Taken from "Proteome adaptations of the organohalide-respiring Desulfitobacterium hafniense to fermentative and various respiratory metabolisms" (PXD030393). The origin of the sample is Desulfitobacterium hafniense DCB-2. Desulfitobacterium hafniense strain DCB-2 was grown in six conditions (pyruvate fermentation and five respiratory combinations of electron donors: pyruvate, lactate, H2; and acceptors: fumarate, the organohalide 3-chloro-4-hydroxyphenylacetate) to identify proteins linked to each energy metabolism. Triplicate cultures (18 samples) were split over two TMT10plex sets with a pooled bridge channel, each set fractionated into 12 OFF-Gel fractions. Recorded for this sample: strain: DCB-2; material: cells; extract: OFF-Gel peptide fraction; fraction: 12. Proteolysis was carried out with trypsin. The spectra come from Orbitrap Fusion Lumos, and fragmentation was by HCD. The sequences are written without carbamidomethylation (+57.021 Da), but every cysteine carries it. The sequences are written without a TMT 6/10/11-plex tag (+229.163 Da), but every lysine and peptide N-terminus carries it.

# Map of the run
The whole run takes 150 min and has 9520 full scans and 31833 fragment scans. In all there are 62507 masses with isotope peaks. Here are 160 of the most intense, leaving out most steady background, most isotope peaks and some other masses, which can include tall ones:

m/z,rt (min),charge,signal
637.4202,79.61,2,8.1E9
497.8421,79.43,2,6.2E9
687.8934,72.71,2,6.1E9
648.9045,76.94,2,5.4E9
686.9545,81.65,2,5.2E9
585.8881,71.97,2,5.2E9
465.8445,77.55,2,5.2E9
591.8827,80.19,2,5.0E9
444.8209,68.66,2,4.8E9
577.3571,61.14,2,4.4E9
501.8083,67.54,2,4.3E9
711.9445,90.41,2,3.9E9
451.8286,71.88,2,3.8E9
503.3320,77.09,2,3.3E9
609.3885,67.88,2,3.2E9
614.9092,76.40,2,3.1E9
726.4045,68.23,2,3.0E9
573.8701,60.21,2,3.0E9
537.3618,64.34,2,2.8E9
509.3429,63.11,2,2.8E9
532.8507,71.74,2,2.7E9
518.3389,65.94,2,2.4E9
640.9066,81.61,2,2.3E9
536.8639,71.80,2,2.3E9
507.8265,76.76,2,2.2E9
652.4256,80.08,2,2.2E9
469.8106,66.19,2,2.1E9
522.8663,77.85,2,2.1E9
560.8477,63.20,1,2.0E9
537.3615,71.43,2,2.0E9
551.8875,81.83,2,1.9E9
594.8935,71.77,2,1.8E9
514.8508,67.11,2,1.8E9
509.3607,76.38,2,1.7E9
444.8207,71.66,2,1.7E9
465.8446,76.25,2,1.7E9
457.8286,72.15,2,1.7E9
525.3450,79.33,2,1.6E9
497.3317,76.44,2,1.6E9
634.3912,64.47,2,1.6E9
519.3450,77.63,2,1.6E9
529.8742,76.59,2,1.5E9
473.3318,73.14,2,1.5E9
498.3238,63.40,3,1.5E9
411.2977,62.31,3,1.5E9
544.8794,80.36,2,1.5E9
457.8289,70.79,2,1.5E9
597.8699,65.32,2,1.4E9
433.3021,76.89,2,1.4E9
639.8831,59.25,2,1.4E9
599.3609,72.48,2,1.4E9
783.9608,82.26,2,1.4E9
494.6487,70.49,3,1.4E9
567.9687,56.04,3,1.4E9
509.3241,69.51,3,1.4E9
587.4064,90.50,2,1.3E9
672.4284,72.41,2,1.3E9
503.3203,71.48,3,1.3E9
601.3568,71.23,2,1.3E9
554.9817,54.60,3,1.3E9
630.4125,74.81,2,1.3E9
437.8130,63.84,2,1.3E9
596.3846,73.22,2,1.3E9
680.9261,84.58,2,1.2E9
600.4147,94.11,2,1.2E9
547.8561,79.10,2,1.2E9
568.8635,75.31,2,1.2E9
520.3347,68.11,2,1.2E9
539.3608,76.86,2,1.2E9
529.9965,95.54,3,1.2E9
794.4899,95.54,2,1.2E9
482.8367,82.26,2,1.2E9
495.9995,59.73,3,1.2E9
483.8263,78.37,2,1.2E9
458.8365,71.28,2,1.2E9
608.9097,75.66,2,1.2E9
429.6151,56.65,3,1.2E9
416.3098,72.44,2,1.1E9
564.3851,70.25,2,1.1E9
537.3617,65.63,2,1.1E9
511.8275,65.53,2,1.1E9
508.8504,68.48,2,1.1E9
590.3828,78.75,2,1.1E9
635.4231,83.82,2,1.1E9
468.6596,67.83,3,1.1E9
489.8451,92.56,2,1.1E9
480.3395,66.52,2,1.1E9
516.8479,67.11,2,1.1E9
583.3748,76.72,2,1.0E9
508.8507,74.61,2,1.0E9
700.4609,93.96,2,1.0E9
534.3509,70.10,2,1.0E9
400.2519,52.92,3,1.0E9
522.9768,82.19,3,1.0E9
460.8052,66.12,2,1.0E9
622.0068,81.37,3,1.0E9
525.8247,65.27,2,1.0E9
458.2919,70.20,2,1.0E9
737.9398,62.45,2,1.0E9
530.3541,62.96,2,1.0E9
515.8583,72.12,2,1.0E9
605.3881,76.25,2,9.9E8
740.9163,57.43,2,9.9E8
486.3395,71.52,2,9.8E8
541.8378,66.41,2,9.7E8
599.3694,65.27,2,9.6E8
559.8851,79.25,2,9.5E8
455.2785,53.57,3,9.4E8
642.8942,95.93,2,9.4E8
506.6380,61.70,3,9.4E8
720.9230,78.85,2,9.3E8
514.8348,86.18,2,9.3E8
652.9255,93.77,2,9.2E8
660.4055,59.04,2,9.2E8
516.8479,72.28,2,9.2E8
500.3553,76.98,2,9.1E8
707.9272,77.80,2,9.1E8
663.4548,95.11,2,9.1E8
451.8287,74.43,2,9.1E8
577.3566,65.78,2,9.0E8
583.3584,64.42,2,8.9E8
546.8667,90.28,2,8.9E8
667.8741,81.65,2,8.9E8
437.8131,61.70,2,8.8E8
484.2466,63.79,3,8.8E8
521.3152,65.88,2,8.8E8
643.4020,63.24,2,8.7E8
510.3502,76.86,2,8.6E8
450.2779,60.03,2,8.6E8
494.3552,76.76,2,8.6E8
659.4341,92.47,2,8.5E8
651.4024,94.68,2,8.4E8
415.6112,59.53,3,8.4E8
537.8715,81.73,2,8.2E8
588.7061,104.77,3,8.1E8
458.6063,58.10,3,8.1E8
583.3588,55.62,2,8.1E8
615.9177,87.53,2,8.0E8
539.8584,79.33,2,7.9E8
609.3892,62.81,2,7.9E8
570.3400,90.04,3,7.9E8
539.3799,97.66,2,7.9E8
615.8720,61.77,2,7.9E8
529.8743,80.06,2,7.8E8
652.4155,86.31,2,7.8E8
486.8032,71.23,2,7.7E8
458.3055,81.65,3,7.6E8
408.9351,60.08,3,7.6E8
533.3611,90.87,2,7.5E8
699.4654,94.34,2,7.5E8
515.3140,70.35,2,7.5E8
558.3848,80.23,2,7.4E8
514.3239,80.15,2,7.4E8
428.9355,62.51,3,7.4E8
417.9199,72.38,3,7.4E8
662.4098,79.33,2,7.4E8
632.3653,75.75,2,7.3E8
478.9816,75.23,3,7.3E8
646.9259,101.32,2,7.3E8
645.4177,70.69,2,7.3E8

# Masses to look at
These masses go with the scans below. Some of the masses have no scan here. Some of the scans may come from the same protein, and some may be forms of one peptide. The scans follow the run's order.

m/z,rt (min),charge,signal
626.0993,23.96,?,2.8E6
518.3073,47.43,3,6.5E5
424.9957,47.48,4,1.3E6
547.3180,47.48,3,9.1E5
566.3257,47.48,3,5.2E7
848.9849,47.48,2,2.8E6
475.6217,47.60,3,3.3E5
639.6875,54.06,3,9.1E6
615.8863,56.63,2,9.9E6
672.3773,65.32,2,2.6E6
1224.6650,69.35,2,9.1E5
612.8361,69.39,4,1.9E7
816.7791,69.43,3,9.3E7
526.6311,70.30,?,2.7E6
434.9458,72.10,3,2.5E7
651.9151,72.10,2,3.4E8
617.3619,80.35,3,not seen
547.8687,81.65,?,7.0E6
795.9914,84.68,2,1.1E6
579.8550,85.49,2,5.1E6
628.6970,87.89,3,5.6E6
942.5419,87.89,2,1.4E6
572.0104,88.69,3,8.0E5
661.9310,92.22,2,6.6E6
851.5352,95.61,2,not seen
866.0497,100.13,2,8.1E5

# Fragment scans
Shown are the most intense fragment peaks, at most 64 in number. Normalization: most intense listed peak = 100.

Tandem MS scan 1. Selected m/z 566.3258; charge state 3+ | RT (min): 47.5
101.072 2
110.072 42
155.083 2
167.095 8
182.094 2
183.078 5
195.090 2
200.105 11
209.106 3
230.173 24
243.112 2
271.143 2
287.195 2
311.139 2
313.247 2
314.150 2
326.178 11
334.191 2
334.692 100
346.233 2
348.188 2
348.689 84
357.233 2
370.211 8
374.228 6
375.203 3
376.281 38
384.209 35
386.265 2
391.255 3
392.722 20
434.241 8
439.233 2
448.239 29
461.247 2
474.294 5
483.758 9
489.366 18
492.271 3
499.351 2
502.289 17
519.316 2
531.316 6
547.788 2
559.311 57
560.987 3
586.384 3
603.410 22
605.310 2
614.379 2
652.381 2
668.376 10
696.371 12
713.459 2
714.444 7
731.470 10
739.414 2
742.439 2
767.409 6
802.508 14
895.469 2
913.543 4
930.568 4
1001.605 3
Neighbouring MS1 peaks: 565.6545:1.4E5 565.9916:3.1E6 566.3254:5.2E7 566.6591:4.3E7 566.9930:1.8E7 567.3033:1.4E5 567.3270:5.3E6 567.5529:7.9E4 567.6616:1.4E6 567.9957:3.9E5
Top candidate: GSQGHAQAQNLK
Posterior probability: 0.99
From: Ketol-acid reductoisomerase (NADP(+)) (ilvC, B8FU98)
Peak assignments:
m/z 101.072: imm Q
m/z 110.072: imm H
m/z 167.095: internal-GH-28
m/z 195.090: internal-GH
m/z 200.105: internal-AQ
m/z 209.106: internal-HA
m/z 230.173: cleaved tag
m/z 243.112: internal-QN
m/z 271.143: internal-AQA
m/z 287.195: b1
m/z 314.150: internal-AQN
m/z 346.233: a2
m/z 348.689: b5^2
m/z 374.228: b2
m/z 375.203: b6-18^2
m/z 376.281: y1
m/z 384.209: b6^2
m/z 439.233: b7-18^2
m/z 448.239: b7^2
m/z 474.294: a3
m/z 483.758: b8^2
m/z 489.366: y2
m/z 502.289: b3
m/z 531.316: a4
m/z 547.788: b9^2
m/z 559.311: b4
m/z 586.384: y3-17
m/z 603.410: y3
m/z 668.376: a5
m/z 696.371: b5
m/z 713.459: y4-18
m/z 714.444: y4-17
m/z 731.470: y4
m/z 739.414: a6
m/z 767.409: b6
m/z 802.508: y5
m/z 895.469: b7
m/z 913.543: y6-17
m/z 930.568: y6
m/z 1001.605: y7

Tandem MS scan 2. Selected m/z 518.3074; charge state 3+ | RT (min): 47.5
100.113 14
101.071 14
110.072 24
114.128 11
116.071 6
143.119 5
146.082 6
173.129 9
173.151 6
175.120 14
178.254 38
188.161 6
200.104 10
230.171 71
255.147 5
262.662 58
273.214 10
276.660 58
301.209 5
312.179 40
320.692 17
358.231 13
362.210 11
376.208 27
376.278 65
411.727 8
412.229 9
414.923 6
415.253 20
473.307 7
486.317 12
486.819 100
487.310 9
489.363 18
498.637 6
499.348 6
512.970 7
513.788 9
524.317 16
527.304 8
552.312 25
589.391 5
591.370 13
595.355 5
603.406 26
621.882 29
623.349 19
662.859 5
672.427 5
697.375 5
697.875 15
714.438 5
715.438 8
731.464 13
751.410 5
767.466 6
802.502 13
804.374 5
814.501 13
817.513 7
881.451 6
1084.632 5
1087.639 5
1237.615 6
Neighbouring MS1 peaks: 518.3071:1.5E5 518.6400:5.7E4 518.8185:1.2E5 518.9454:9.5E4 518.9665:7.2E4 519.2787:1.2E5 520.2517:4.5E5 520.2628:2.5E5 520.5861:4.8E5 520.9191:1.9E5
Compared with scan 1, the neutral mass is about 144.06 Da lighter. The peaks in common include that scan's y1, y2, y3, y4 and y5. Moved by the same mass, divided by the ion's charge: that scan's b3 to 358.231 (b1 here), b4 to 415.253 (b2 here), b5 to 552.312 (b3 here), b5^2 to 276.660 (b3^2 here), b6 to 623.349 (b4 here).
Top candidate: QGHAQAQNLK
Posterior probability: 0.99
From: Ketol-acid reductoisomerase (NADP(+)) (ilvC, B8FU98)
Peak assignments:
m/z 101.071: imm Q
m/z 110.072: imm H
m/z 230.171: cleaved tag
m/z 276.660: b3^2
m/z 312.179: b4^2
m/z 358.231: b1
m/z 376.208: b5^2
m/z 376.278: y1
m/z 411.727: b6^2
m/z 415.253: b2
m/z 489.363: y2
m/z 524.317: a3
m/z 552.312: b3
m/z 595.355: a4
m/z 603.406: y3
m/z 623.349: b4
m/z 714.438: y4-17
m/z 731.464: y4
m/z 751.410: b5
m/z 802.502: y5

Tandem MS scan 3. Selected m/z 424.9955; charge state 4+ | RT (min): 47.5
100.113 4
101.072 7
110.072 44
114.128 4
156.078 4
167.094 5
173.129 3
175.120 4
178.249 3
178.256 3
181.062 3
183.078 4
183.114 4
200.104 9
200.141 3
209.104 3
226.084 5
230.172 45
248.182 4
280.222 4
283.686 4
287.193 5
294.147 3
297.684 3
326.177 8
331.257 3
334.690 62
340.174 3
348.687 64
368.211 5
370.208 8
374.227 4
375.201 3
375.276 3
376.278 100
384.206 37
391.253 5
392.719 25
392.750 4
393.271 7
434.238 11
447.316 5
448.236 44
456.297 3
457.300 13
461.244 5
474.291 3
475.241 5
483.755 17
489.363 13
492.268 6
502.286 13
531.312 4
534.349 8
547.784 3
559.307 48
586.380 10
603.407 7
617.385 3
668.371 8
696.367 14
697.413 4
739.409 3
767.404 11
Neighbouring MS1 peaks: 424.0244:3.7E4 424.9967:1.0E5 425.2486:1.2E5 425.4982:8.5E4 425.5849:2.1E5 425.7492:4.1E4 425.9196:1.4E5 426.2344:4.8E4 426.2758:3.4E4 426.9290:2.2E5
Same neutral mass as scan 1, at another charge and at about the same time. Shared peaks include scan 1's b6, b6^2, b7^2, b8^2, b9^2, y1, y2 and y3.
Top candidate: GSQGHAQAQNLK
Posterior probability: 0.99
From: Ketol-acid reductoisomerase (NADP(+)) (ilvC, B8FU98)
Peak assignments:
m/z 101.072: imm Q
m/z 110.072: imm H
m/z 200.104: internal-AQ
m/z 209.104: internal-HA
m/z 230.172: cleaved tag
m/z 287.193: b1
m/z 340.174: b5-17^2
m/z 348.687: b5^2
m/z 374.227: b2
m/z 375.201: b6-18^2
m/z 376.278: y1
m/z 384.206: b6^2
m/z 448.236: b7^2
m/z 474.291: a3
m/z 475.241: b8-17^2
m/z 483.755: b8^2
m/z 489.363: y2
m/z 502.286: b3
m/z 531.312: a4
m/z 547.784: b9^2
m/z 559.307: b4
m/z 586.380: y3-17
m/z 603.407: y3
m/z 668.371: a5
m/z 696.367: b5
m/z 739.409: a6
m/z 767.404: b6

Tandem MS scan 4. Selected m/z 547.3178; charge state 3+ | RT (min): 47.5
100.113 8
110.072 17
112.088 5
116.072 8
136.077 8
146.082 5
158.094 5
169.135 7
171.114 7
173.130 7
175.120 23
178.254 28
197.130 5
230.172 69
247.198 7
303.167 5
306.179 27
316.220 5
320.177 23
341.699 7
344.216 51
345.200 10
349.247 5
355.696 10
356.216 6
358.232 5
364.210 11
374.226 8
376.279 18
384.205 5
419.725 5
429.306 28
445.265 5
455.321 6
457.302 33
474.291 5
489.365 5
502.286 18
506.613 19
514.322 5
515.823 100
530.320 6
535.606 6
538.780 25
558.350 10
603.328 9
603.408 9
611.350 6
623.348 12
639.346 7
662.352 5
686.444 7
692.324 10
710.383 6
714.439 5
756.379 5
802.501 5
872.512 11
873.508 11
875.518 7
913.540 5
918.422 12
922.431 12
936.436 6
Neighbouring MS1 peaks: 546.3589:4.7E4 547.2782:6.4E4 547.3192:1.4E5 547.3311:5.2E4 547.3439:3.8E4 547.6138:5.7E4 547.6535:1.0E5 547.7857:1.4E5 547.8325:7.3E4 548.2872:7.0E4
Relative to scan 3, this peptide measures about 57.02 Da lighter. The two peak together, so the shorter may have broken off the longer in the ion source. Shared peaks include scan 3's y1, y2 and y3. Shifted by that mass, divided by the ion's charge: that scan's b3 to 445.265 (b2 here), b4 to 502.286 (b3 here), b5 to 639.346 (b4 here), b5^2 to 320.177 (b4^2 here), b6 to 710.383 (b5 here).
Top candidate: SQGHAQAQNLK
Posterior probability: 0.99
From: Ketol-acid reductoisomerase (NADP(+)) (ilvC, B8FU98)
Peak assignments:
m/z 110.072: imm H
m/z 230.172: cleaved tag
m/z 320.177: b4^2
m/z 355.696: b5^2
m/z 376.279: y1
m/z 419.725: b6^2
m/z 445.265: b2
m/z 474.291: a3
m/z 489.365: y2
m/z 502.286: b3
m/z 603.408: y3
m/z 611.350: a4
m/z 639.346: b4
m/z 710.383: b5
m/z 714.439: y4-17
m/z 802.501: y5
m/z 913.540: y6-17

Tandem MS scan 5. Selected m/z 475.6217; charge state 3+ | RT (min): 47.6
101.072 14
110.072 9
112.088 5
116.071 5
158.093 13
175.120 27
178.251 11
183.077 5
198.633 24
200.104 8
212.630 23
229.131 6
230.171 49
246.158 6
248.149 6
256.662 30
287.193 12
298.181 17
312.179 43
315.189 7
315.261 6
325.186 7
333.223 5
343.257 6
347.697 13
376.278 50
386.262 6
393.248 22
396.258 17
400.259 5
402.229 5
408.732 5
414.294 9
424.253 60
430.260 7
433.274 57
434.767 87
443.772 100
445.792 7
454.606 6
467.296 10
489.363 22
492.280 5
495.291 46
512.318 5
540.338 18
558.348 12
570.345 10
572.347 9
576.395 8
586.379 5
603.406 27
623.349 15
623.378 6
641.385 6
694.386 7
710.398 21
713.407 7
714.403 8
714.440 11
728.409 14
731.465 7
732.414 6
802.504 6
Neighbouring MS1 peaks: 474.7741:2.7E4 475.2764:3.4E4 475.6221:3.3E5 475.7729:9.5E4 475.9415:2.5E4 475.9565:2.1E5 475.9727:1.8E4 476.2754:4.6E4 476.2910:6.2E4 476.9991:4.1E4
Compared with scan 2, this peptide measures about 128.06 Da lighter. The peaks in common include that scan's y1, y2, y3, y4 and y5. Shifted by that mass, divided by the ion's charge: that scan's b2 to 287.193 (b1 here), b3 to 424.253 (b2 here), b3^2 to 212.630 (b2^2 here), b4 to 495.291 (b3 here), b4^2 to 248.149 (b3^2 here).
Top candidate: GHAQAQNLK
Posterior probability: 0.99
From: Ketol-acid reductoisomerase (NADP(+)) (ilvC, B8FU98)
Peak assignments:
m/z 101.072: imm Q
m/z 110.072: imm H
m/z 212.630: b2^2
m/z 230.171: cleaved tag
m/z 248.149: b3^2
m/z 287.193: b1
m/z 312.179: b4^2
m/z 347.697: b5^2
m/z 376.278: y1
m/z 396.258: a2
m/z 424.253: b2
m/z 467.296: a3
m/z 489.363: y2
m/z 495.291: b3
m/z 586.379: y3-17
m/z 603.406: y3
m/z 623.349: b4
m/z 694.386: b5
m/z 714.440: y4-17
m/z 731.465: y4
m/z 802.504: y5

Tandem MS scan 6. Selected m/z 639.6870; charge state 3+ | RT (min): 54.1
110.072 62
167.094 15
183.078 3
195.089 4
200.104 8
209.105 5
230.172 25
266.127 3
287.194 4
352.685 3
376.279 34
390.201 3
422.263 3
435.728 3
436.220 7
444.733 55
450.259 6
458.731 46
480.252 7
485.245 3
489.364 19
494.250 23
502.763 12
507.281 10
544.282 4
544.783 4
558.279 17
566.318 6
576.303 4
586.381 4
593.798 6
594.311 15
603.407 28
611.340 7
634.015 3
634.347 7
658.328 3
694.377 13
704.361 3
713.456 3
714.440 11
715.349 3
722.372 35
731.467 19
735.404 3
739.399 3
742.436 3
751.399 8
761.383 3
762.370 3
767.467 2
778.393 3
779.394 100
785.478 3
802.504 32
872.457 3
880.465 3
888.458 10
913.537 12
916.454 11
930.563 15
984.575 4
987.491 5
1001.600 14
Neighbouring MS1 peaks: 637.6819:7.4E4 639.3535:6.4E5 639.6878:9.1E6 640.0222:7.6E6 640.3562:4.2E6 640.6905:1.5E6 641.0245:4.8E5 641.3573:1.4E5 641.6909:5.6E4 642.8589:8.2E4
Compared with scan 1, the neutral mass is about 220.08 Da heavier. Shared peaks include that scan's b1, y1, y2, y3, y4, y5, y6 and y7. Shifted by that mass, divided by the ion's charge: that scan's b2 to 594.311 (b4 here), b3 to 722.372 (b5 here), b4 to 779.394 (b6 here), b5 to 916.454 (b7 here), b5^2 to 458.731 (b7^2 here).
Top candidate: GYGSQGHAQAQNLK
Posterior probability: 0.99
From: Ketol-acid reductoisomerase (NADP(+)) (ilvC, B8FU98)
Peak assignments:
m/z 110.072: imm H
m/z 167.094: internal-GH-28
m/z 195.089: internal-GH
m/z 200.104: internal-AQ
m/z 209.105: internal-HA
m/z 230.172: cleaved tag
m/z 266.127: internal-GHA
m/z 287.194: b1
m/z 376.279: y1
m/z 422.263: a2
m/z 450.259: b2
m/z 458.731: b7^2
m/z 485.245: b8-18^2
m/z 489.364: y2
m/z 494.250: b8^2
m/z 507.281: b3
m/z 558.279: b9^2
m/z 566.318: a4
m/z 576.303: b4-18
m/z 586.381: y3-17
m/z 593.798: b10^2
m/z 594.311: b4
m/z 603.407: y3
m/z 634.015: prec-17^3
m/z 694.377: a5
m/z 704.361: b5-18
m/z 713.456: y4-18
m/z 714.440: y4-17
m/z 722.372: b5
m/z 731.467: y4
m/z 751.399: a6
m/z 761.383: b6-18
m/z 762.370: b6-17
m/z 779.394: b6
m/z 785.478: y5-17
m/z 802.504: y5
m/z 888.458: a7
m/z 913.537: y6-17
m/z 916.454: b7
m/z 930.563: y6
m/z 984.575: y7-17
m/z 987.491: b8
m/z 1001.600: y7

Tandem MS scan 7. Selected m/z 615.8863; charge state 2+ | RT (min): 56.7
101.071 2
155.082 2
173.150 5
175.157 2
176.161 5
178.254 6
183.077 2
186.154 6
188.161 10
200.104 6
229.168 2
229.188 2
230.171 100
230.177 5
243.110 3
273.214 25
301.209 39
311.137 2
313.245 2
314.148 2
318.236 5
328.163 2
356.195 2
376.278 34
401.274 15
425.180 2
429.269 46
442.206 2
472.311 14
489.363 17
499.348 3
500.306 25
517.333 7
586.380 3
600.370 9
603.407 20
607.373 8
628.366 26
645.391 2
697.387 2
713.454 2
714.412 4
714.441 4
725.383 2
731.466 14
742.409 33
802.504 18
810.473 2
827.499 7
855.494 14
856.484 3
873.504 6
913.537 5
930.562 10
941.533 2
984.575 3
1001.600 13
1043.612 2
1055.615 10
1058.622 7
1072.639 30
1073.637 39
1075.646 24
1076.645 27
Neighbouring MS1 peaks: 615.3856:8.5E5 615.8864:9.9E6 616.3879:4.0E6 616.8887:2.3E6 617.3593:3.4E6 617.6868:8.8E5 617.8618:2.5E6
Relative to scan 5, this peptide measures about 194.09 Da lighter. Recurring here: scan 5's y1, y2, y3, y4 and y5. Moved by the same mass: that scan's b3 to 301.209 (b1 here), b4 to 429.269 (b2 here), b5 to 500.306 (b3 here).
Top candidate: AQAQNLK
Posterior probability: 0.99
From: Ketol-acid reductoisomerase (NADP(+)) (ilvC, B8FU98)
Peak assignments:
m/z 101.071: imm Q
m/z 200.104: internal-QA
m/z 230.171: cleaved tag
m/z 243.110: internal-QN
m/z 273.214: a1
m/z 301.209: b1
m/z 314.148: internal-AQN
m/z 328.163: internal-QAQ
m/z 356.195: internal-QNL
m/z 376.278: y1
m/z 401.274: a2
m/z 429.269: b2
m/z 442.206: internal-QAQN
m/z 472.311: a3
m/z 489.363: y2
m/z 500.306: b3
m/z 586.380: y3-17
m/z 600.370: a4
m/z 603.407: y3
m/z 607.373: prec-17^2
m/z 628.366: b4
m/z 713.454: y4-18
m/z 714.412: a5
m/z 714.441: y4-17
m/z 725.383: b5-17
m/z 731.466: y4
m/z 742.409: b5
m/z 802.504: y5
m/z 827.499: a6
m/z 855.494: b6
m/z 913.537: y6-17
m/z 930.562: y6

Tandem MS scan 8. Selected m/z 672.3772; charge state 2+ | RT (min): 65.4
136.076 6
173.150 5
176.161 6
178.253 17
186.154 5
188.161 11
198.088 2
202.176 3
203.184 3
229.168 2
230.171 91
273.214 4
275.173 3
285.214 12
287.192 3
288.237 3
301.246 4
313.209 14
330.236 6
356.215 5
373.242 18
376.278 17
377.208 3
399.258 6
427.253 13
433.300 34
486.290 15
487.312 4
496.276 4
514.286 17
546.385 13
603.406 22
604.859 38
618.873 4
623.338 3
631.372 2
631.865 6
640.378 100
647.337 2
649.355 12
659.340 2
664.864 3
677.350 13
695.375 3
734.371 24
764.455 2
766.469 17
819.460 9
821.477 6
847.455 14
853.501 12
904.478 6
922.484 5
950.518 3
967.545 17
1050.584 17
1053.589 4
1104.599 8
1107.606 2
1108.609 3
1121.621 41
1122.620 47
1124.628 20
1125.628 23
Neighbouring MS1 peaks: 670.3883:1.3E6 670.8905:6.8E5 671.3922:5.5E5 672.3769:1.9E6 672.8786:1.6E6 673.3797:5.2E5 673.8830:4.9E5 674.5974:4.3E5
Top candidate: M(ox)NSYGLGK
Posterior probability: 0.99
From: HTH-type transcriptional regulatory protein TyrR (Dhaf_1326, B8G264)
Peak assignments:
m/z 136.076: imm Y
m/z 230.171: cleaved tag
m/z 376.278: y1
m/z 377.208: b1
m/z 427.253: y6^2
m/z 433.300: y2
m/z 514.286: b3-64
m/z 546.385: y3
m/z 603.406: y4
m/z 640.378: prec-64^2
m/z 677.350: b4-64
m/z 734.371: b5-64
m/z 766.469: y5
m/z 847.455: b6-64
m/z 853.501: y6
m/z 904.478: b7-64
m/z 950.518: y7-17
m/z 967.545: y7

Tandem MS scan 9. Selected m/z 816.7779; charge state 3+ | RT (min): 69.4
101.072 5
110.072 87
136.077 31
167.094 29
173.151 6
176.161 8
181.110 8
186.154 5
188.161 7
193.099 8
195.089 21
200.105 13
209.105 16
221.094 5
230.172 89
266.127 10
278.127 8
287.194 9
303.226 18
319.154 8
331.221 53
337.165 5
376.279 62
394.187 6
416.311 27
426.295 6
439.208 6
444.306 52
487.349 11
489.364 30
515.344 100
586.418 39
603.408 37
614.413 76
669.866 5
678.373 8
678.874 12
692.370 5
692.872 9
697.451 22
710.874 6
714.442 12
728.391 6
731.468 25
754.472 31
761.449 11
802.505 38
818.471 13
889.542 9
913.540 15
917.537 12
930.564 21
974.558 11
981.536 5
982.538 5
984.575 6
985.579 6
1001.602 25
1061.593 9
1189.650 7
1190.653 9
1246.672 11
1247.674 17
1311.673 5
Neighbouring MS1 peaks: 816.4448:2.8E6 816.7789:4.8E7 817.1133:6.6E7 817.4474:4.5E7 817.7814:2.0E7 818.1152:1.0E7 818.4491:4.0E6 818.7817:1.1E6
Relative to scan 6, this peptide measures about 531.27 Da heavier. The peaks in common include that scan's y1, y2, y3, y4, y5, y6 and y7. Shifted by that mass: scan 6's b1 to 818.471 (b6 here), b2 to 981.536 (b7 here).
Top candidate: TIAVM(ox)GYGSQGHAQAQNLK
Posterior probability: 0.99
From: Ketol-acid reductoisomerase (NADP(+)) (ilvC, B8FU98)
Peak assignments:
m/z 101.072: imm Q
m/z 110.072: imm H
m/z 136.077: imm Y
m/z 167.094: internal-GH-28
m/z 181.110: internal-HA-28
m/z 193.099: internal-GY-28
m/z 195.089: internal-GH
m/z 200.105: internal-AQ
m/z 209.105: internal-HA
m/z 221.094: internal-GY
m/z 230.172: cleaved tag
m/z 266.127: internal-GHA
m/z 303.226: a1
m/z 331.221: b1
m/z 337.165: internal-HAQ
m/z 376.279: y1
m/z 394.187: internal-QGHA
m/z 416.311: a2
m/z 426.295: b2-18
m/z 444.306: b2
m/z 487.349: a3
m/z 489.364: y2
m/z 515.344: b3
m/z 586.418: a4
m/z 603.408: y3
m/z 614.413: b4
m/z 697.451: b5-64
m/z 714.442: y4-17
m/z 731.468: y4
m/z 754.472: b6-64
m/z 761.449: b5
m/z 802.505: y5
m/z 818.471: b6
m/z 913.540: y6-17
m/z 917.537: b7-64
m/z 930.564: y6
m/z 974.558: b8-64
m/z 981.536: b7
m/z 982.538: b7 M+1
m/z 984.575: y7-17
m/z 985.579: y7-17 M+1
m/z 1001.602: y7
m/z 1061.593: b9-64
m/z 1189.650: b10-64
m/z 1190.653: b10-64 M+1
m/z 1246.672: b11-64

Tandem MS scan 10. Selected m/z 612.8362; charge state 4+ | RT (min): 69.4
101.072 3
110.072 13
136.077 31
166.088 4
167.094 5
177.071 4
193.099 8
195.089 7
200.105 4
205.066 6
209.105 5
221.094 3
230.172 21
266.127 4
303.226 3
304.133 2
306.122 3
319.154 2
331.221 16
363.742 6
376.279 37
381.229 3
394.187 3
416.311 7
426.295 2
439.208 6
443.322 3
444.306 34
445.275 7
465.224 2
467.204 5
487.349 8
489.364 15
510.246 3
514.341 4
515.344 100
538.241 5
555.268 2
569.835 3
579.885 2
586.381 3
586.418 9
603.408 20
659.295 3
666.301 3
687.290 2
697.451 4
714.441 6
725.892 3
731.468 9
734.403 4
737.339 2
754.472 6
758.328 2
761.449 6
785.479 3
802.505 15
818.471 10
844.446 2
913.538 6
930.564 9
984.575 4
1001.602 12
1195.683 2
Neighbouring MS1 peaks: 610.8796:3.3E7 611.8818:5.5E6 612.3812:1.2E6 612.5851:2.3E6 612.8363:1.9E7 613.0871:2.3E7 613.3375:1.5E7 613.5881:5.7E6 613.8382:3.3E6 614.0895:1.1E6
The same neutral mass as scan 9, at another charge and at about the same time. Shared peaks include that scan's b6, y1, y2, y3, y4, y5, y6 and y7.
Top candidate: TIAVM(ox)GYGSQGHAQAQNLK
Posterior probability: 0.99
From: Ketol-acid reductoisomerase (NADP(+)) (ilvC, B8FU98)
Peak assignments:
m/z 101.072: imm Q
m/z 110.072: imm H
m/z 136.077: imm Y
m/z 167.094: internal-GH-28
m/z 177.071: internal-M(ox)G-28
m/z 193.099: internal-GY-28
m/z 195.089: internal-GH
m/z 200.105: internal-AQ
m/z 205.066: internal-M(ox)G
m/z 209.105: internal-HA
m/z 221.094: internal-GY
m/z 230.172: cleaved tag
m/z 266.127: internal-GHA
m/z 303.226: a1
m/z 304.133: internal-VM(ox)G
m/z 331.221: b1
m/z 376.279: y1
m/z 394.187: internal-QGHA
m/z 416.311: a2
m/z 426.295: b2-18
m/z 444.306: b2
m/z 487.349: a3
m/z 489.364: y2
m/z 515.344: b3
m/z 569.835: y8^2
m/z 586.381: y3-17
m/z 603.408: y3
m/z 697.451: b5-64
m/z 714.441: y4-17
m/z 725.892: y12-17^2
m/z 731.468: y4
m/z 734.403: y12^2
m/z 754.472: b6-64
m/z 761.449: b5
m/z 785.479: y5-17
m/z 802.505: y5
m/z 818.471: b6
m/z 844.446: y14^2
m/z 913.538: y6-17
m/z 930.564: y6
m/z 984.575: y7-17
m/z 1001.602: y7
m/z 1195.683: y9

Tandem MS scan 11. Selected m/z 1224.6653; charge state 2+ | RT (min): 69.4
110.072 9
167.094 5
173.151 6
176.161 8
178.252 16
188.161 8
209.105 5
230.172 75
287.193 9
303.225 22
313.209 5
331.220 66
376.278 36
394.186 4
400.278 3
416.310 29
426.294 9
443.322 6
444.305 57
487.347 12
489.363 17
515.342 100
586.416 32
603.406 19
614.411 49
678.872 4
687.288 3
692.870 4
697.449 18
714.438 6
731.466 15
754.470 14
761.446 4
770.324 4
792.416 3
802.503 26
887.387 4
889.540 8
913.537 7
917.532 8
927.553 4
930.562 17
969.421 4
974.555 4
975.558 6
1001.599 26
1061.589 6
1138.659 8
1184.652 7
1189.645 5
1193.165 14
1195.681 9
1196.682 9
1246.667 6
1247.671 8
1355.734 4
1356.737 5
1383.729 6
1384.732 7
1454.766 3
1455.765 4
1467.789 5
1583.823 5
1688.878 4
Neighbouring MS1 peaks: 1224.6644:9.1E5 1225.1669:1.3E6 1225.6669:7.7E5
Same neutral mass as scan 10, at another charge and at about the same time. The peaks in common include that scan's y1, y2, y3, y4, y5, y6, y7 and y9.
Top candidate: TIAVM(ox)GYGSQGHAQAQNLK
Posterior probability: 0.99
From: Ketol-acid reductoisomerase (NADP(+)) (ilvC, B8FU98)
Peak assignments:
m/z 110.072: imm H
m/z 209.105: internal-HA
m/z 230.172: cleaved tag
m/z 303.225: a1
m/z 331.220: b1
m/z 376.278: y1
m/z 394.186: internal-QGHA
m/z 416.310: a2
m/z 426.294: b2-18
m/z 444.305: b2
m/z 487.347: a3
m/z 489.363: y2
m/z 515.342: b3
m/z 586.416: a4
m/z 603.406: y3
m/z 614.411: b4
m/z 697.449: b5-64
m/z 714.438: y4-17
m/z 731.466: y4
m/z 754.470: b6-64
m/z 761.446: b5
m/z 802.503: y5
m/z 913.537: y6-17
m/z 917.532: b7-64
m/z 930.562: y6
m/z 974.555: b8-64
m/z 1001.599: y7
m/z 1061.589: b9-64
m/z 1138.659: y8
m/z 1189.645: b10-64
m/z 1195.681: y9
m/z 1196.682: y9 M+1
m/z 1246.667: b11-64
m/z 1247.671: b11-64 M+1
m/z 1383.729: b12-64
m/z 1384.732: b12-64 M+1
m/z 1454.766: b13-64
m/z 1455.765: b13-64 M+1
m/z 1467.789: y12

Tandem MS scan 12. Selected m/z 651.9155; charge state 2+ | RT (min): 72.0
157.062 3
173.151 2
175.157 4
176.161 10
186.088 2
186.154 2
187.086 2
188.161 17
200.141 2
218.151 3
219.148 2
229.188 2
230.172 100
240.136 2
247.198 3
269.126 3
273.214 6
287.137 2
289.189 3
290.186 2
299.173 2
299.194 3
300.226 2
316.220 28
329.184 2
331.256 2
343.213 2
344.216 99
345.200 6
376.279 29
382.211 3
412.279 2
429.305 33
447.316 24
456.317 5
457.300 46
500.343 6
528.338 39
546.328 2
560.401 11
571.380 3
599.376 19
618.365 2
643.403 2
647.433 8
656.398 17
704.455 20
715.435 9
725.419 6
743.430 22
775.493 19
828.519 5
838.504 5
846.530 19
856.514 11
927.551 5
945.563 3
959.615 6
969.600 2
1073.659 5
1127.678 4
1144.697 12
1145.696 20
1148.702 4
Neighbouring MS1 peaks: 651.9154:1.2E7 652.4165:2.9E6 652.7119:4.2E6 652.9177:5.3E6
Top candidate: NIAAGSLAK
Posterior probability: 0.99
From: Phosphoribosylaminoimidazole-succinocarboxamide synthase (purC, B8FP01)
Peak assignments:
m/z 230.172: cleaved tag
m/z 287.137: internal-AAGS
m/z 316.220: a1
m/z 329.184: internal-AGSL
m/z 344.216: b1
m/z 376.279: y1
m/z 429.305: a2
m/z 447.316: y2
m/z 457.300: b2
m/z 500.343: a3
m/z 528.338: b3
m/z 560.401: y3
m/z 571.380: a4
m/z 599.376: b4
m/z 643.403: prec-17^2
m/z 647.433: y4
m/z 656.398: b5
m/z 704.455: y5
m/z 715.435: a6
m/z 725.419: b6-18
m/z 743.430: b6
m/z 775.493: y6
m/z 828.519: y7-18
m/z 838.504: b7-18
m/z 846.530: y7
m/z 856.514: b7
m/z 927.551: b8
m/z 959.615: y8

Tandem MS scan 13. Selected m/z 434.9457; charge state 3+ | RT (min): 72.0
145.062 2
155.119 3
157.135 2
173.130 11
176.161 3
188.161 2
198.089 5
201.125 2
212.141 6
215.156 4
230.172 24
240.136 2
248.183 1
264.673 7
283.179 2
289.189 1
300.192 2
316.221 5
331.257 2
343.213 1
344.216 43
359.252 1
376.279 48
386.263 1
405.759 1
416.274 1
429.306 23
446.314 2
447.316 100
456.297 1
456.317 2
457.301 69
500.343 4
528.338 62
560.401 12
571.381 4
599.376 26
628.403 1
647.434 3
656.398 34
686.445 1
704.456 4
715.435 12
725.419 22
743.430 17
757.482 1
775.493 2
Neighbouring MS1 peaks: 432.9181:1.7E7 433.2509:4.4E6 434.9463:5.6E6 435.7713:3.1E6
Same neutral mass as scan 12, in a different charge state and at about the same time. Shared peaks include that scan's b5, b6, y1, y2, y3, y4, y5 and y6.
Top candidate: NIAAGSLAK
Posterior probability: 0.99
From: Phosphoribosylaminoimidazole-succinocarboxamide synthase (purC, B8FP01)
Peak assignments:
m/z 145.062: internal-GS
m/z 173.130: internal-SL-28
m/z 201.125: internal-SL
m/z 230.172: cleaved tag
m/z 316.221: a1
m/z 344.216: b1
m/z 359.252: y1-17
m/z 376.279: y1
m/z 429.306: a2
m/z 447.316: y2
m/z 457.301: b2
m/z 500.343: a3
m/z 528.338: b3
m/z 560.401: y3
m/z 571.381: a4
m/z 599.376: b4
m/z 628.403: a5
m/z 647.434: y4
m/z 656.398: b5
m/z 686.445: y5-18
m/z 704.456: y5
m/z 715.435: a6
m/z 725.419: b6-18
m/z 743.430: b6
m/z 757.482: y6-18
m/z 775.493: y6

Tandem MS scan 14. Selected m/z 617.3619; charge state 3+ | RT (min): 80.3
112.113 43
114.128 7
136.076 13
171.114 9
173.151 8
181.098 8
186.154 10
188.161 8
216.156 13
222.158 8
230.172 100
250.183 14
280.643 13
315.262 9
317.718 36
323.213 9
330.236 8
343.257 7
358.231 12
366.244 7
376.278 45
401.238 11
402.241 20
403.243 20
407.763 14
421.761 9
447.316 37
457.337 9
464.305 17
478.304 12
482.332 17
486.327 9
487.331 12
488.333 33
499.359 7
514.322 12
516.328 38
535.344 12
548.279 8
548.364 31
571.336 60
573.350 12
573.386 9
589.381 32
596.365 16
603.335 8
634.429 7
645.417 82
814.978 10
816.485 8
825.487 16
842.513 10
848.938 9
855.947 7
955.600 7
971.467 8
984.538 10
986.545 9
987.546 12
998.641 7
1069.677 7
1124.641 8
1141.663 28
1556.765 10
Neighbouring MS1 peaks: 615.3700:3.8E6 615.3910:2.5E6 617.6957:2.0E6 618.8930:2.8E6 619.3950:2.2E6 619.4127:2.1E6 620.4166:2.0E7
Top candidate: IRYPM(ox)LADPTAK
Posterior probability: 0.99
From: Alkyl hydroperoxide reductase C (Dhaf_0476, B8FTZ4)
Peak assignments:
m/z 136.076: imm Y
m/z 230.172: cleaved tag
m/z 250.183: b2^2
m/z 315.262: a1
m/z 323.213: y4^2
m/z 343.257: b1
m/z 376.278: y1
m/z 447.316: y2
m/z 482.332: b2-17
m/z 499.359: b2
m/z 548.364: y3
m/z 603.335: b8^2
m/z 634.429: a3
m/z 645.417: y4
m/z 842.513: b5-64
m/z 955.600: b6-64
m/z 1141.663: b8-64

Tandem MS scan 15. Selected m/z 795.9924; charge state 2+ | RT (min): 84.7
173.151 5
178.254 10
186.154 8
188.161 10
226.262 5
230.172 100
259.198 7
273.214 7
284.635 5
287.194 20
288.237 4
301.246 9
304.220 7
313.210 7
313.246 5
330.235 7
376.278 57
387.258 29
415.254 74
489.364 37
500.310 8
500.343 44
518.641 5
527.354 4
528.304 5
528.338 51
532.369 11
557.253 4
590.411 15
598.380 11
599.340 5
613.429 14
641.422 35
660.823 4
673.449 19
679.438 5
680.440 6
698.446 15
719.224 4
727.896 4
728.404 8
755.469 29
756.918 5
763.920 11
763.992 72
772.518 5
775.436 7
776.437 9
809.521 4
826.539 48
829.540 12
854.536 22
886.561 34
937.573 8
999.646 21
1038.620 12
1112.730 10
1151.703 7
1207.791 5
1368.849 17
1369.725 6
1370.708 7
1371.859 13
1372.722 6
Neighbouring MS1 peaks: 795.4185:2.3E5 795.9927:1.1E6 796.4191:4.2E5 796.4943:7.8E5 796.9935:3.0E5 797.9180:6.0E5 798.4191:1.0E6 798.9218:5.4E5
Top candidate: GQIIGGVM(ox)TIK
Posterior probability: 0.99
From: HTH-type transcriptional regulatory protein TyrR (Dhaf_1326, B8G264)
Peak assignments:
m/z 230.172: cleaved tag
m/z 259.198: a1
m/z 287.194: b1
m/z 376.278: y1
m/z 387.258: a2
m/z 415.254: b2
m/z 489.364: y2
m/z 500.343: a3
m/z 528.338: b3
m/z 590.411: y3
m/z 613.429: a4
m/z 641.422: b4
m/z 673.449: y4-64
m/z 680.440: b5-18
m/z 698.446: b5
m/z 755.469: b6
m/z 763.992: prec-64^2
m/z 772.518: y5-64
m/z 826.539: a7
m/z 829.540: y6-64
m/z 854.536: b7
m/z 886.561: y7-64
m/z 937.573: b8-64
m/z 999.646: y8-64
m/z 1038.620: b9-64
m/z 1112.730: y9-64
m/z 1151.703: b10-64

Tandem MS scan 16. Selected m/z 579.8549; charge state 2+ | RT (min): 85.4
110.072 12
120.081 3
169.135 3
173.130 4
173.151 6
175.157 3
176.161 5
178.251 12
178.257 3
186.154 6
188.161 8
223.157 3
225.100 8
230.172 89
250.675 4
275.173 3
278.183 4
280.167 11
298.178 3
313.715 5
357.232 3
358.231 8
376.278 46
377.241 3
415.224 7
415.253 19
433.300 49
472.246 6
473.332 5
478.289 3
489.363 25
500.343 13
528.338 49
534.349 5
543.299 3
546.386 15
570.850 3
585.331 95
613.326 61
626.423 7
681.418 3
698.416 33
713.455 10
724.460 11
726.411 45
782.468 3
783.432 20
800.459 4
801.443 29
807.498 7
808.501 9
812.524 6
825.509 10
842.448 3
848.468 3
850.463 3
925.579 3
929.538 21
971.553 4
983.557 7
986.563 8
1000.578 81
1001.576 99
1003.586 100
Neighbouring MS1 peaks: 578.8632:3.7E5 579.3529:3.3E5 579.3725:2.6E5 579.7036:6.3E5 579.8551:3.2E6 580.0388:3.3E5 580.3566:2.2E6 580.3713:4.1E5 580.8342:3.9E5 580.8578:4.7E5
Top candidate: no confident match

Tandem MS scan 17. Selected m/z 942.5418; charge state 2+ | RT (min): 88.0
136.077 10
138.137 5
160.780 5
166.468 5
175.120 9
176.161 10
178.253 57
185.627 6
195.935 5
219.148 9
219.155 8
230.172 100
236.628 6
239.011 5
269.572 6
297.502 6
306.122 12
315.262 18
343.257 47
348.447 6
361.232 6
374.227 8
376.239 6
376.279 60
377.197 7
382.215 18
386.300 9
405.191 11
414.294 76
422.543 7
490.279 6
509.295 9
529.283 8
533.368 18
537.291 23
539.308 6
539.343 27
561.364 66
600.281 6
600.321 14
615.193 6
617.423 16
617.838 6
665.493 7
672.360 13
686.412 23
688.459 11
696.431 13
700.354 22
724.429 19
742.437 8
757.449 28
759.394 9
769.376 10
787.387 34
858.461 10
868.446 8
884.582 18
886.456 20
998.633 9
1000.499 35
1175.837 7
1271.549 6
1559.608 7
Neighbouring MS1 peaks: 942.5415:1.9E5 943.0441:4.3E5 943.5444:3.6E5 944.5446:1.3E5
Top candidate: GSYYSVNPVALQK
Posterior probability: 0.99
From: Phosphatidylserine decarboxylase proenzyme (psd, B8FQ96)
Peak assignments:
m/z 136.077: imm Y
m/z 230.172: cleaved tag
m/z 374.227: b2
m/z 376.279: y1
m/z 509.295: a3
m/z 537.291: b3
m/z 617.423: y3
m/z 672.360: a4
m/z 688.459: y4
m/z 700.354: b4
m/z 759.394: a5
m/z 769.376: b5-18
m/z 787.387: b5
m/z 858.461: a6
m/z 868.446: b6-18
m/z 884.582: y6
m/z 886.456: b6
m/z 998.633: y7
m/z 1000.499: b7

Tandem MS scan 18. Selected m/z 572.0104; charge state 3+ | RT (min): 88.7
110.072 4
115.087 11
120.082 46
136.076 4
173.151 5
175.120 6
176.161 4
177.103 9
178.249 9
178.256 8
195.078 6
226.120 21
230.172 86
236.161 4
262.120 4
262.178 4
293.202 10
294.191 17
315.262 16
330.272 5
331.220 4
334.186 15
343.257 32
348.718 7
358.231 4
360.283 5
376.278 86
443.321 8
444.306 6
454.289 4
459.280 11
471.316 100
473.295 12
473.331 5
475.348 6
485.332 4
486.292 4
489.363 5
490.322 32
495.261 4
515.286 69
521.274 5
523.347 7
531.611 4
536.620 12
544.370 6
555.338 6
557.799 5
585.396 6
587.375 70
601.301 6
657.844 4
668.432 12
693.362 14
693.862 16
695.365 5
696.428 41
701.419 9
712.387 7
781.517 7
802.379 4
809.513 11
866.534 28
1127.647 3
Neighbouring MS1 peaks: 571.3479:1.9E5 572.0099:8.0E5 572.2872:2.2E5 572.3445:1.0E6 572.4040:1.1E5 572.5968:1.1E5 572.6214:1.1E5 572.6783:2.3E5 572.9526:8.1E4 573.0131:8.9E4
Top candidate: LQPQLGFNPNK
Posterior probability: 0.99
From: Glycyl-radical enzyme activating protein family (Dhaf_0367, B8G1R1)
Peak assignments:
m/z 120.082: imm F
m/z 226.120: internal-QP
m/z 230.172: cleaved tag
m/z 262.120: internal-FN
m/z 294.191: y3^2
m/z 315.262: a1
m/z 343.257: b1
m/z 376.278: y1
m/z 443.321: a2
m/z 454.289: b2-17
m/z 471.316: b2
m/z 473.295: y2-17
m/z 490.322: y2
m/z 587.375: y3
m/z 668.432: a4
m/z 696.428: b4
m/z 701.419: y4
m/z 781.517: a5
m/z 809.513: b5
m/z 866.534: b6
m/z 1127.647: b8

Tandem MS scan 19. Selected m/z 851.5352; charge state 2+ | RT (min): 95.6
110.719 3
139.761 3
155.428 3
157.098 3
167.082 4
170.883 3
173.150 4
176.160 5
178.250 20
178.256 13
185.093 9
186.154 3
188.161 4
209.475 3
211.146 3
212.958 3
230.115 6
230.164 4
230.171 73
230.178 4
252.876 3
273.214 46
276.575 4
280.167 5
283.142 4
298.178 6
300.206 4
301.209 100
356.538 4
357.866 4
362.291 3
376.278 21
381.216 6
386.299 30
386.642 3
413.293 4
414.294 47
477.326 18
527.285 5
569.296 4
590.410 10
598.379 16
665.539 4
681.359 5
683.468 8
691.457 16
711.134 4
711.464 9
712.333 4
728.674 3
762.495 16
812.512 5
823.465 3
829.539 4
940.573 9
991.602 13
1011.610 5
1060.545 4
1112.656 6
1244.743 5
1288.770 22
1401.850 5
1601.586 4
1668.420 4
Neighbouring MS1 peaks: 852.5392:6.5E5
Top candidate: ALPSLTQATLTK
Posterior probability: 0.99
From: Transcriptional regulator, HxlR family (Dhaf_2120, B8FS18)
Peak assignments:
m/z 157.098: internal-PS-28
m/z 167.082: internal-PS-18
m/z 185.093: internal-PS
m/z 211.146: internal-LP
m/z 230.115: internal-TQ
m/z 230.171: cleaved tag
m/z 273.214: a1
m/z 280.167: internal-LPS-18
m/z 298.178: internal-LPS
m/z 301.209: b1
m/z 376.278: y1
m/z 386.299: a2
m/z 414.294: b2
m/z 477.326: y2
m/z 527.285: internal-PSLTQ
m/z 590.410: y3
m/z 598.379: b4
m/z 683.468: a5
m/z 691.457: y4
m/z 711.464: b5
m/z 762.495: y5
m/z 812.512: b6
m/z 940.573: b7
m/z 991.602: y7
m/z 1011.610: b8
m/z 1112.656: b9
m/z 1288.770: y10
m/z 1401.850: y11

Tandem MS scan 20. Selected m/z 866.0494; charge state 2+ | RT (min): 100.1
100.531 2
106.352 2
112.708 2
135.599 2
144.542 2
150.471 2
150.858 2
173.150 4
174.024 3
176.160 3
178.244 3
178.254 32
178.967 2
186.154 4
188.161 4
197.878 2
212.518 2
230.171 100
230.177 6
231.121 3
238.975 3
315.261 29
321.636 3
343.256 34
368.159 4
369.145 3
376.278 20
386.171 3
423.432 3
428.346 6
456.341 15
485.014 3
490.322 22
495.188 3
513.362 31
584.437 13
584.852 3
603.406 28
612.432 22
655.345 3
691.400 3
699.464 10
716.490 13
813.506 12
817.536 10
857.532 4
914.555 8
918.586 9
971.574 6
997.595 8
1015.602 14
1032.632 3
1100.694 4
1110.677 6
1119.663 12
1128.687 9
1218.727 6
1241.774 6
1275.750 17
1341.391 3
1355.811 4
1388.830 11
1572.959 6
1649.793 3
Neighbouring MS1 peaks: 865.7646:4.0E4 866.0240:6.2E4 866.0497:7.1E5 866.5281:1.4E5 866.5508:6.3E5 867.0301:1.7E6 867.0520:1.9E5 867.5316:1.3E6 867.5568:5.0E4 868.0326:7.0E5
Top candidate: ILGVSNTTILNK
Posterior probability: 0.99
From: HTH-type transcriptional regulatory protein TyrR (Dhaf_1326, B8G264)
Peak assignments:
m/z 230.171: cleaved tag
m/z 315.261: a1
m/z 343.256: b1
m/z 376.278: y1
m/z 428.346: a2
m/z 456.341: b2
m/z 490.322: y2
m/z 513.362: b3
m/z 584.437: a4
m/z 603.406: y3
m/z 612.432: b4
m/z 699.464: b5
m/z 716.490: y4
m/z 813.506: b6
m/z 817.536: y5
m/z 857.532: prec-17^2
m/z 914.555: b7
m/z 918.586: y6
m/z 997.595: b8-18
m/z 1015.602: b8
m/z 1032.632: y7
m/z 1100.694: a9
m/z 1110.677: b9-18
m/z 1119.663: y8
m/z 1128.687: b9
m/z 1218.727: y9
m/z 1241.774: b10
m/z 1275.750: y10
m/z 1355.811: b11
m/z 1388.830: y11

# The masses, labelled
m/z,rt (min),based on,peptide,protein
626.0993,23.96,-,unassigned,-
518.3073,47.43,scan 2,QGHAQAQNLK,ilvC
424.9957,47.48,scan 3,GSQGHAQAQNLK,ilvC
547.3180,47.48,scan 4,SQGHAQAQNLK,ilvC
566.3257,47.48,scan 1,GSQGHAQAQNLK,ilvC
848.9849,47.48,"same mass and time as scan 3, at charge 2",GSQGHAQAQNLK,ilvC
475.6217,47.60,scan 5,GHAQAQNLK,ilvC
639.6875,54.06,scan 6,GYGSQGHAQAQNLK,ilvC
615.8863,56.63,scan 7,AQAQNLK,ilvC
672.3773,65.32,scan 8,M(ox)NSYGLGK,HTH-type transcriptional regulatory protein TyrR (B8G264)
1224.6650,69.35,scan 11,TIAVM(ox)GYGSQGHAQAQNLK,ilvC
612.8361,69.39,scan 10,TIAVM(ox)GYGSQGHAQAQNLK,ilvC
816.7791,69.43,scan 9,TIAVM(ox)GYGSQGHAQAQNLK,ilvC
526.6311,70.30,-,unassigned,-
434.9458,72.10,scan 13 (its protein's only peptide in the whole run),NIAAGSLAK,purC (rests on one peptide)
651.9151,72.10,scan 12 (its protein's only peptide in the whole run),NIAAGSLAK,purC (rests on one peptide)
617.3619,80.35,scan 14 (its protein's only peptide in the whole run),IRYPM(ox)LADPTAK,Alkyl hydroperoxide reductase C (B8FTZ4) (rests on one peptide)
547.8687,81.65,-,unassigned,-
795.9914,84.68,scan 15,GQIIGGVM(ox)TIK,HTH-type transcriptional regulatory protein TyrR (B8G264)
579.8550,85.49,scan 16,unassigned,-
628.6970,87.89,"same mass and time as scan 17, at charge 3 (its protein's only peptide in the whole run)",GSYYSVNPVALQK,psd (rests on one peptide)
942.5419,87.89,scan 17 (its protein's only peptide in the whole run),GSYYSVNPVALQK,psd (rests on one peptide)
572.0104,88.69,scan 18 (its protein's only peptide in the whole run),LQPQLGFNPNK,Glycyl-radical enzyme activating protein family (B8G1R1) (rests on one peptide)
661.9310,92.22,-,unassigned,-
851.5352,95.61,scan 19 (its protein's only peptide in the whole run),ALPSLTQATLTK,"Transcriptional regulator, HxlR family (B8FS18) (rests on one peptide)"
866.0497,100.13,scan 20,ILGVSNTTILNK,HTH-type transcriptional regulatory protein TyrR (B8G264)

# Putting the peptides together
- Scans 1, 2, 3, 4, 5, 6, 7, 9, 10 and 11: 7 peptides of Ketol-acid reductoisomerase (NADP(+)) (ilvC, B8FU98). These scans cover residues 19-37 of its 333 residues.
- Scans 8, 15 and 20: 3 peptides of HTH-type transcriptional regulatory protein TyrR (Dhaf_1326, B8G264). These scans cover residues 178-188 and 515-534 of its 540 residues.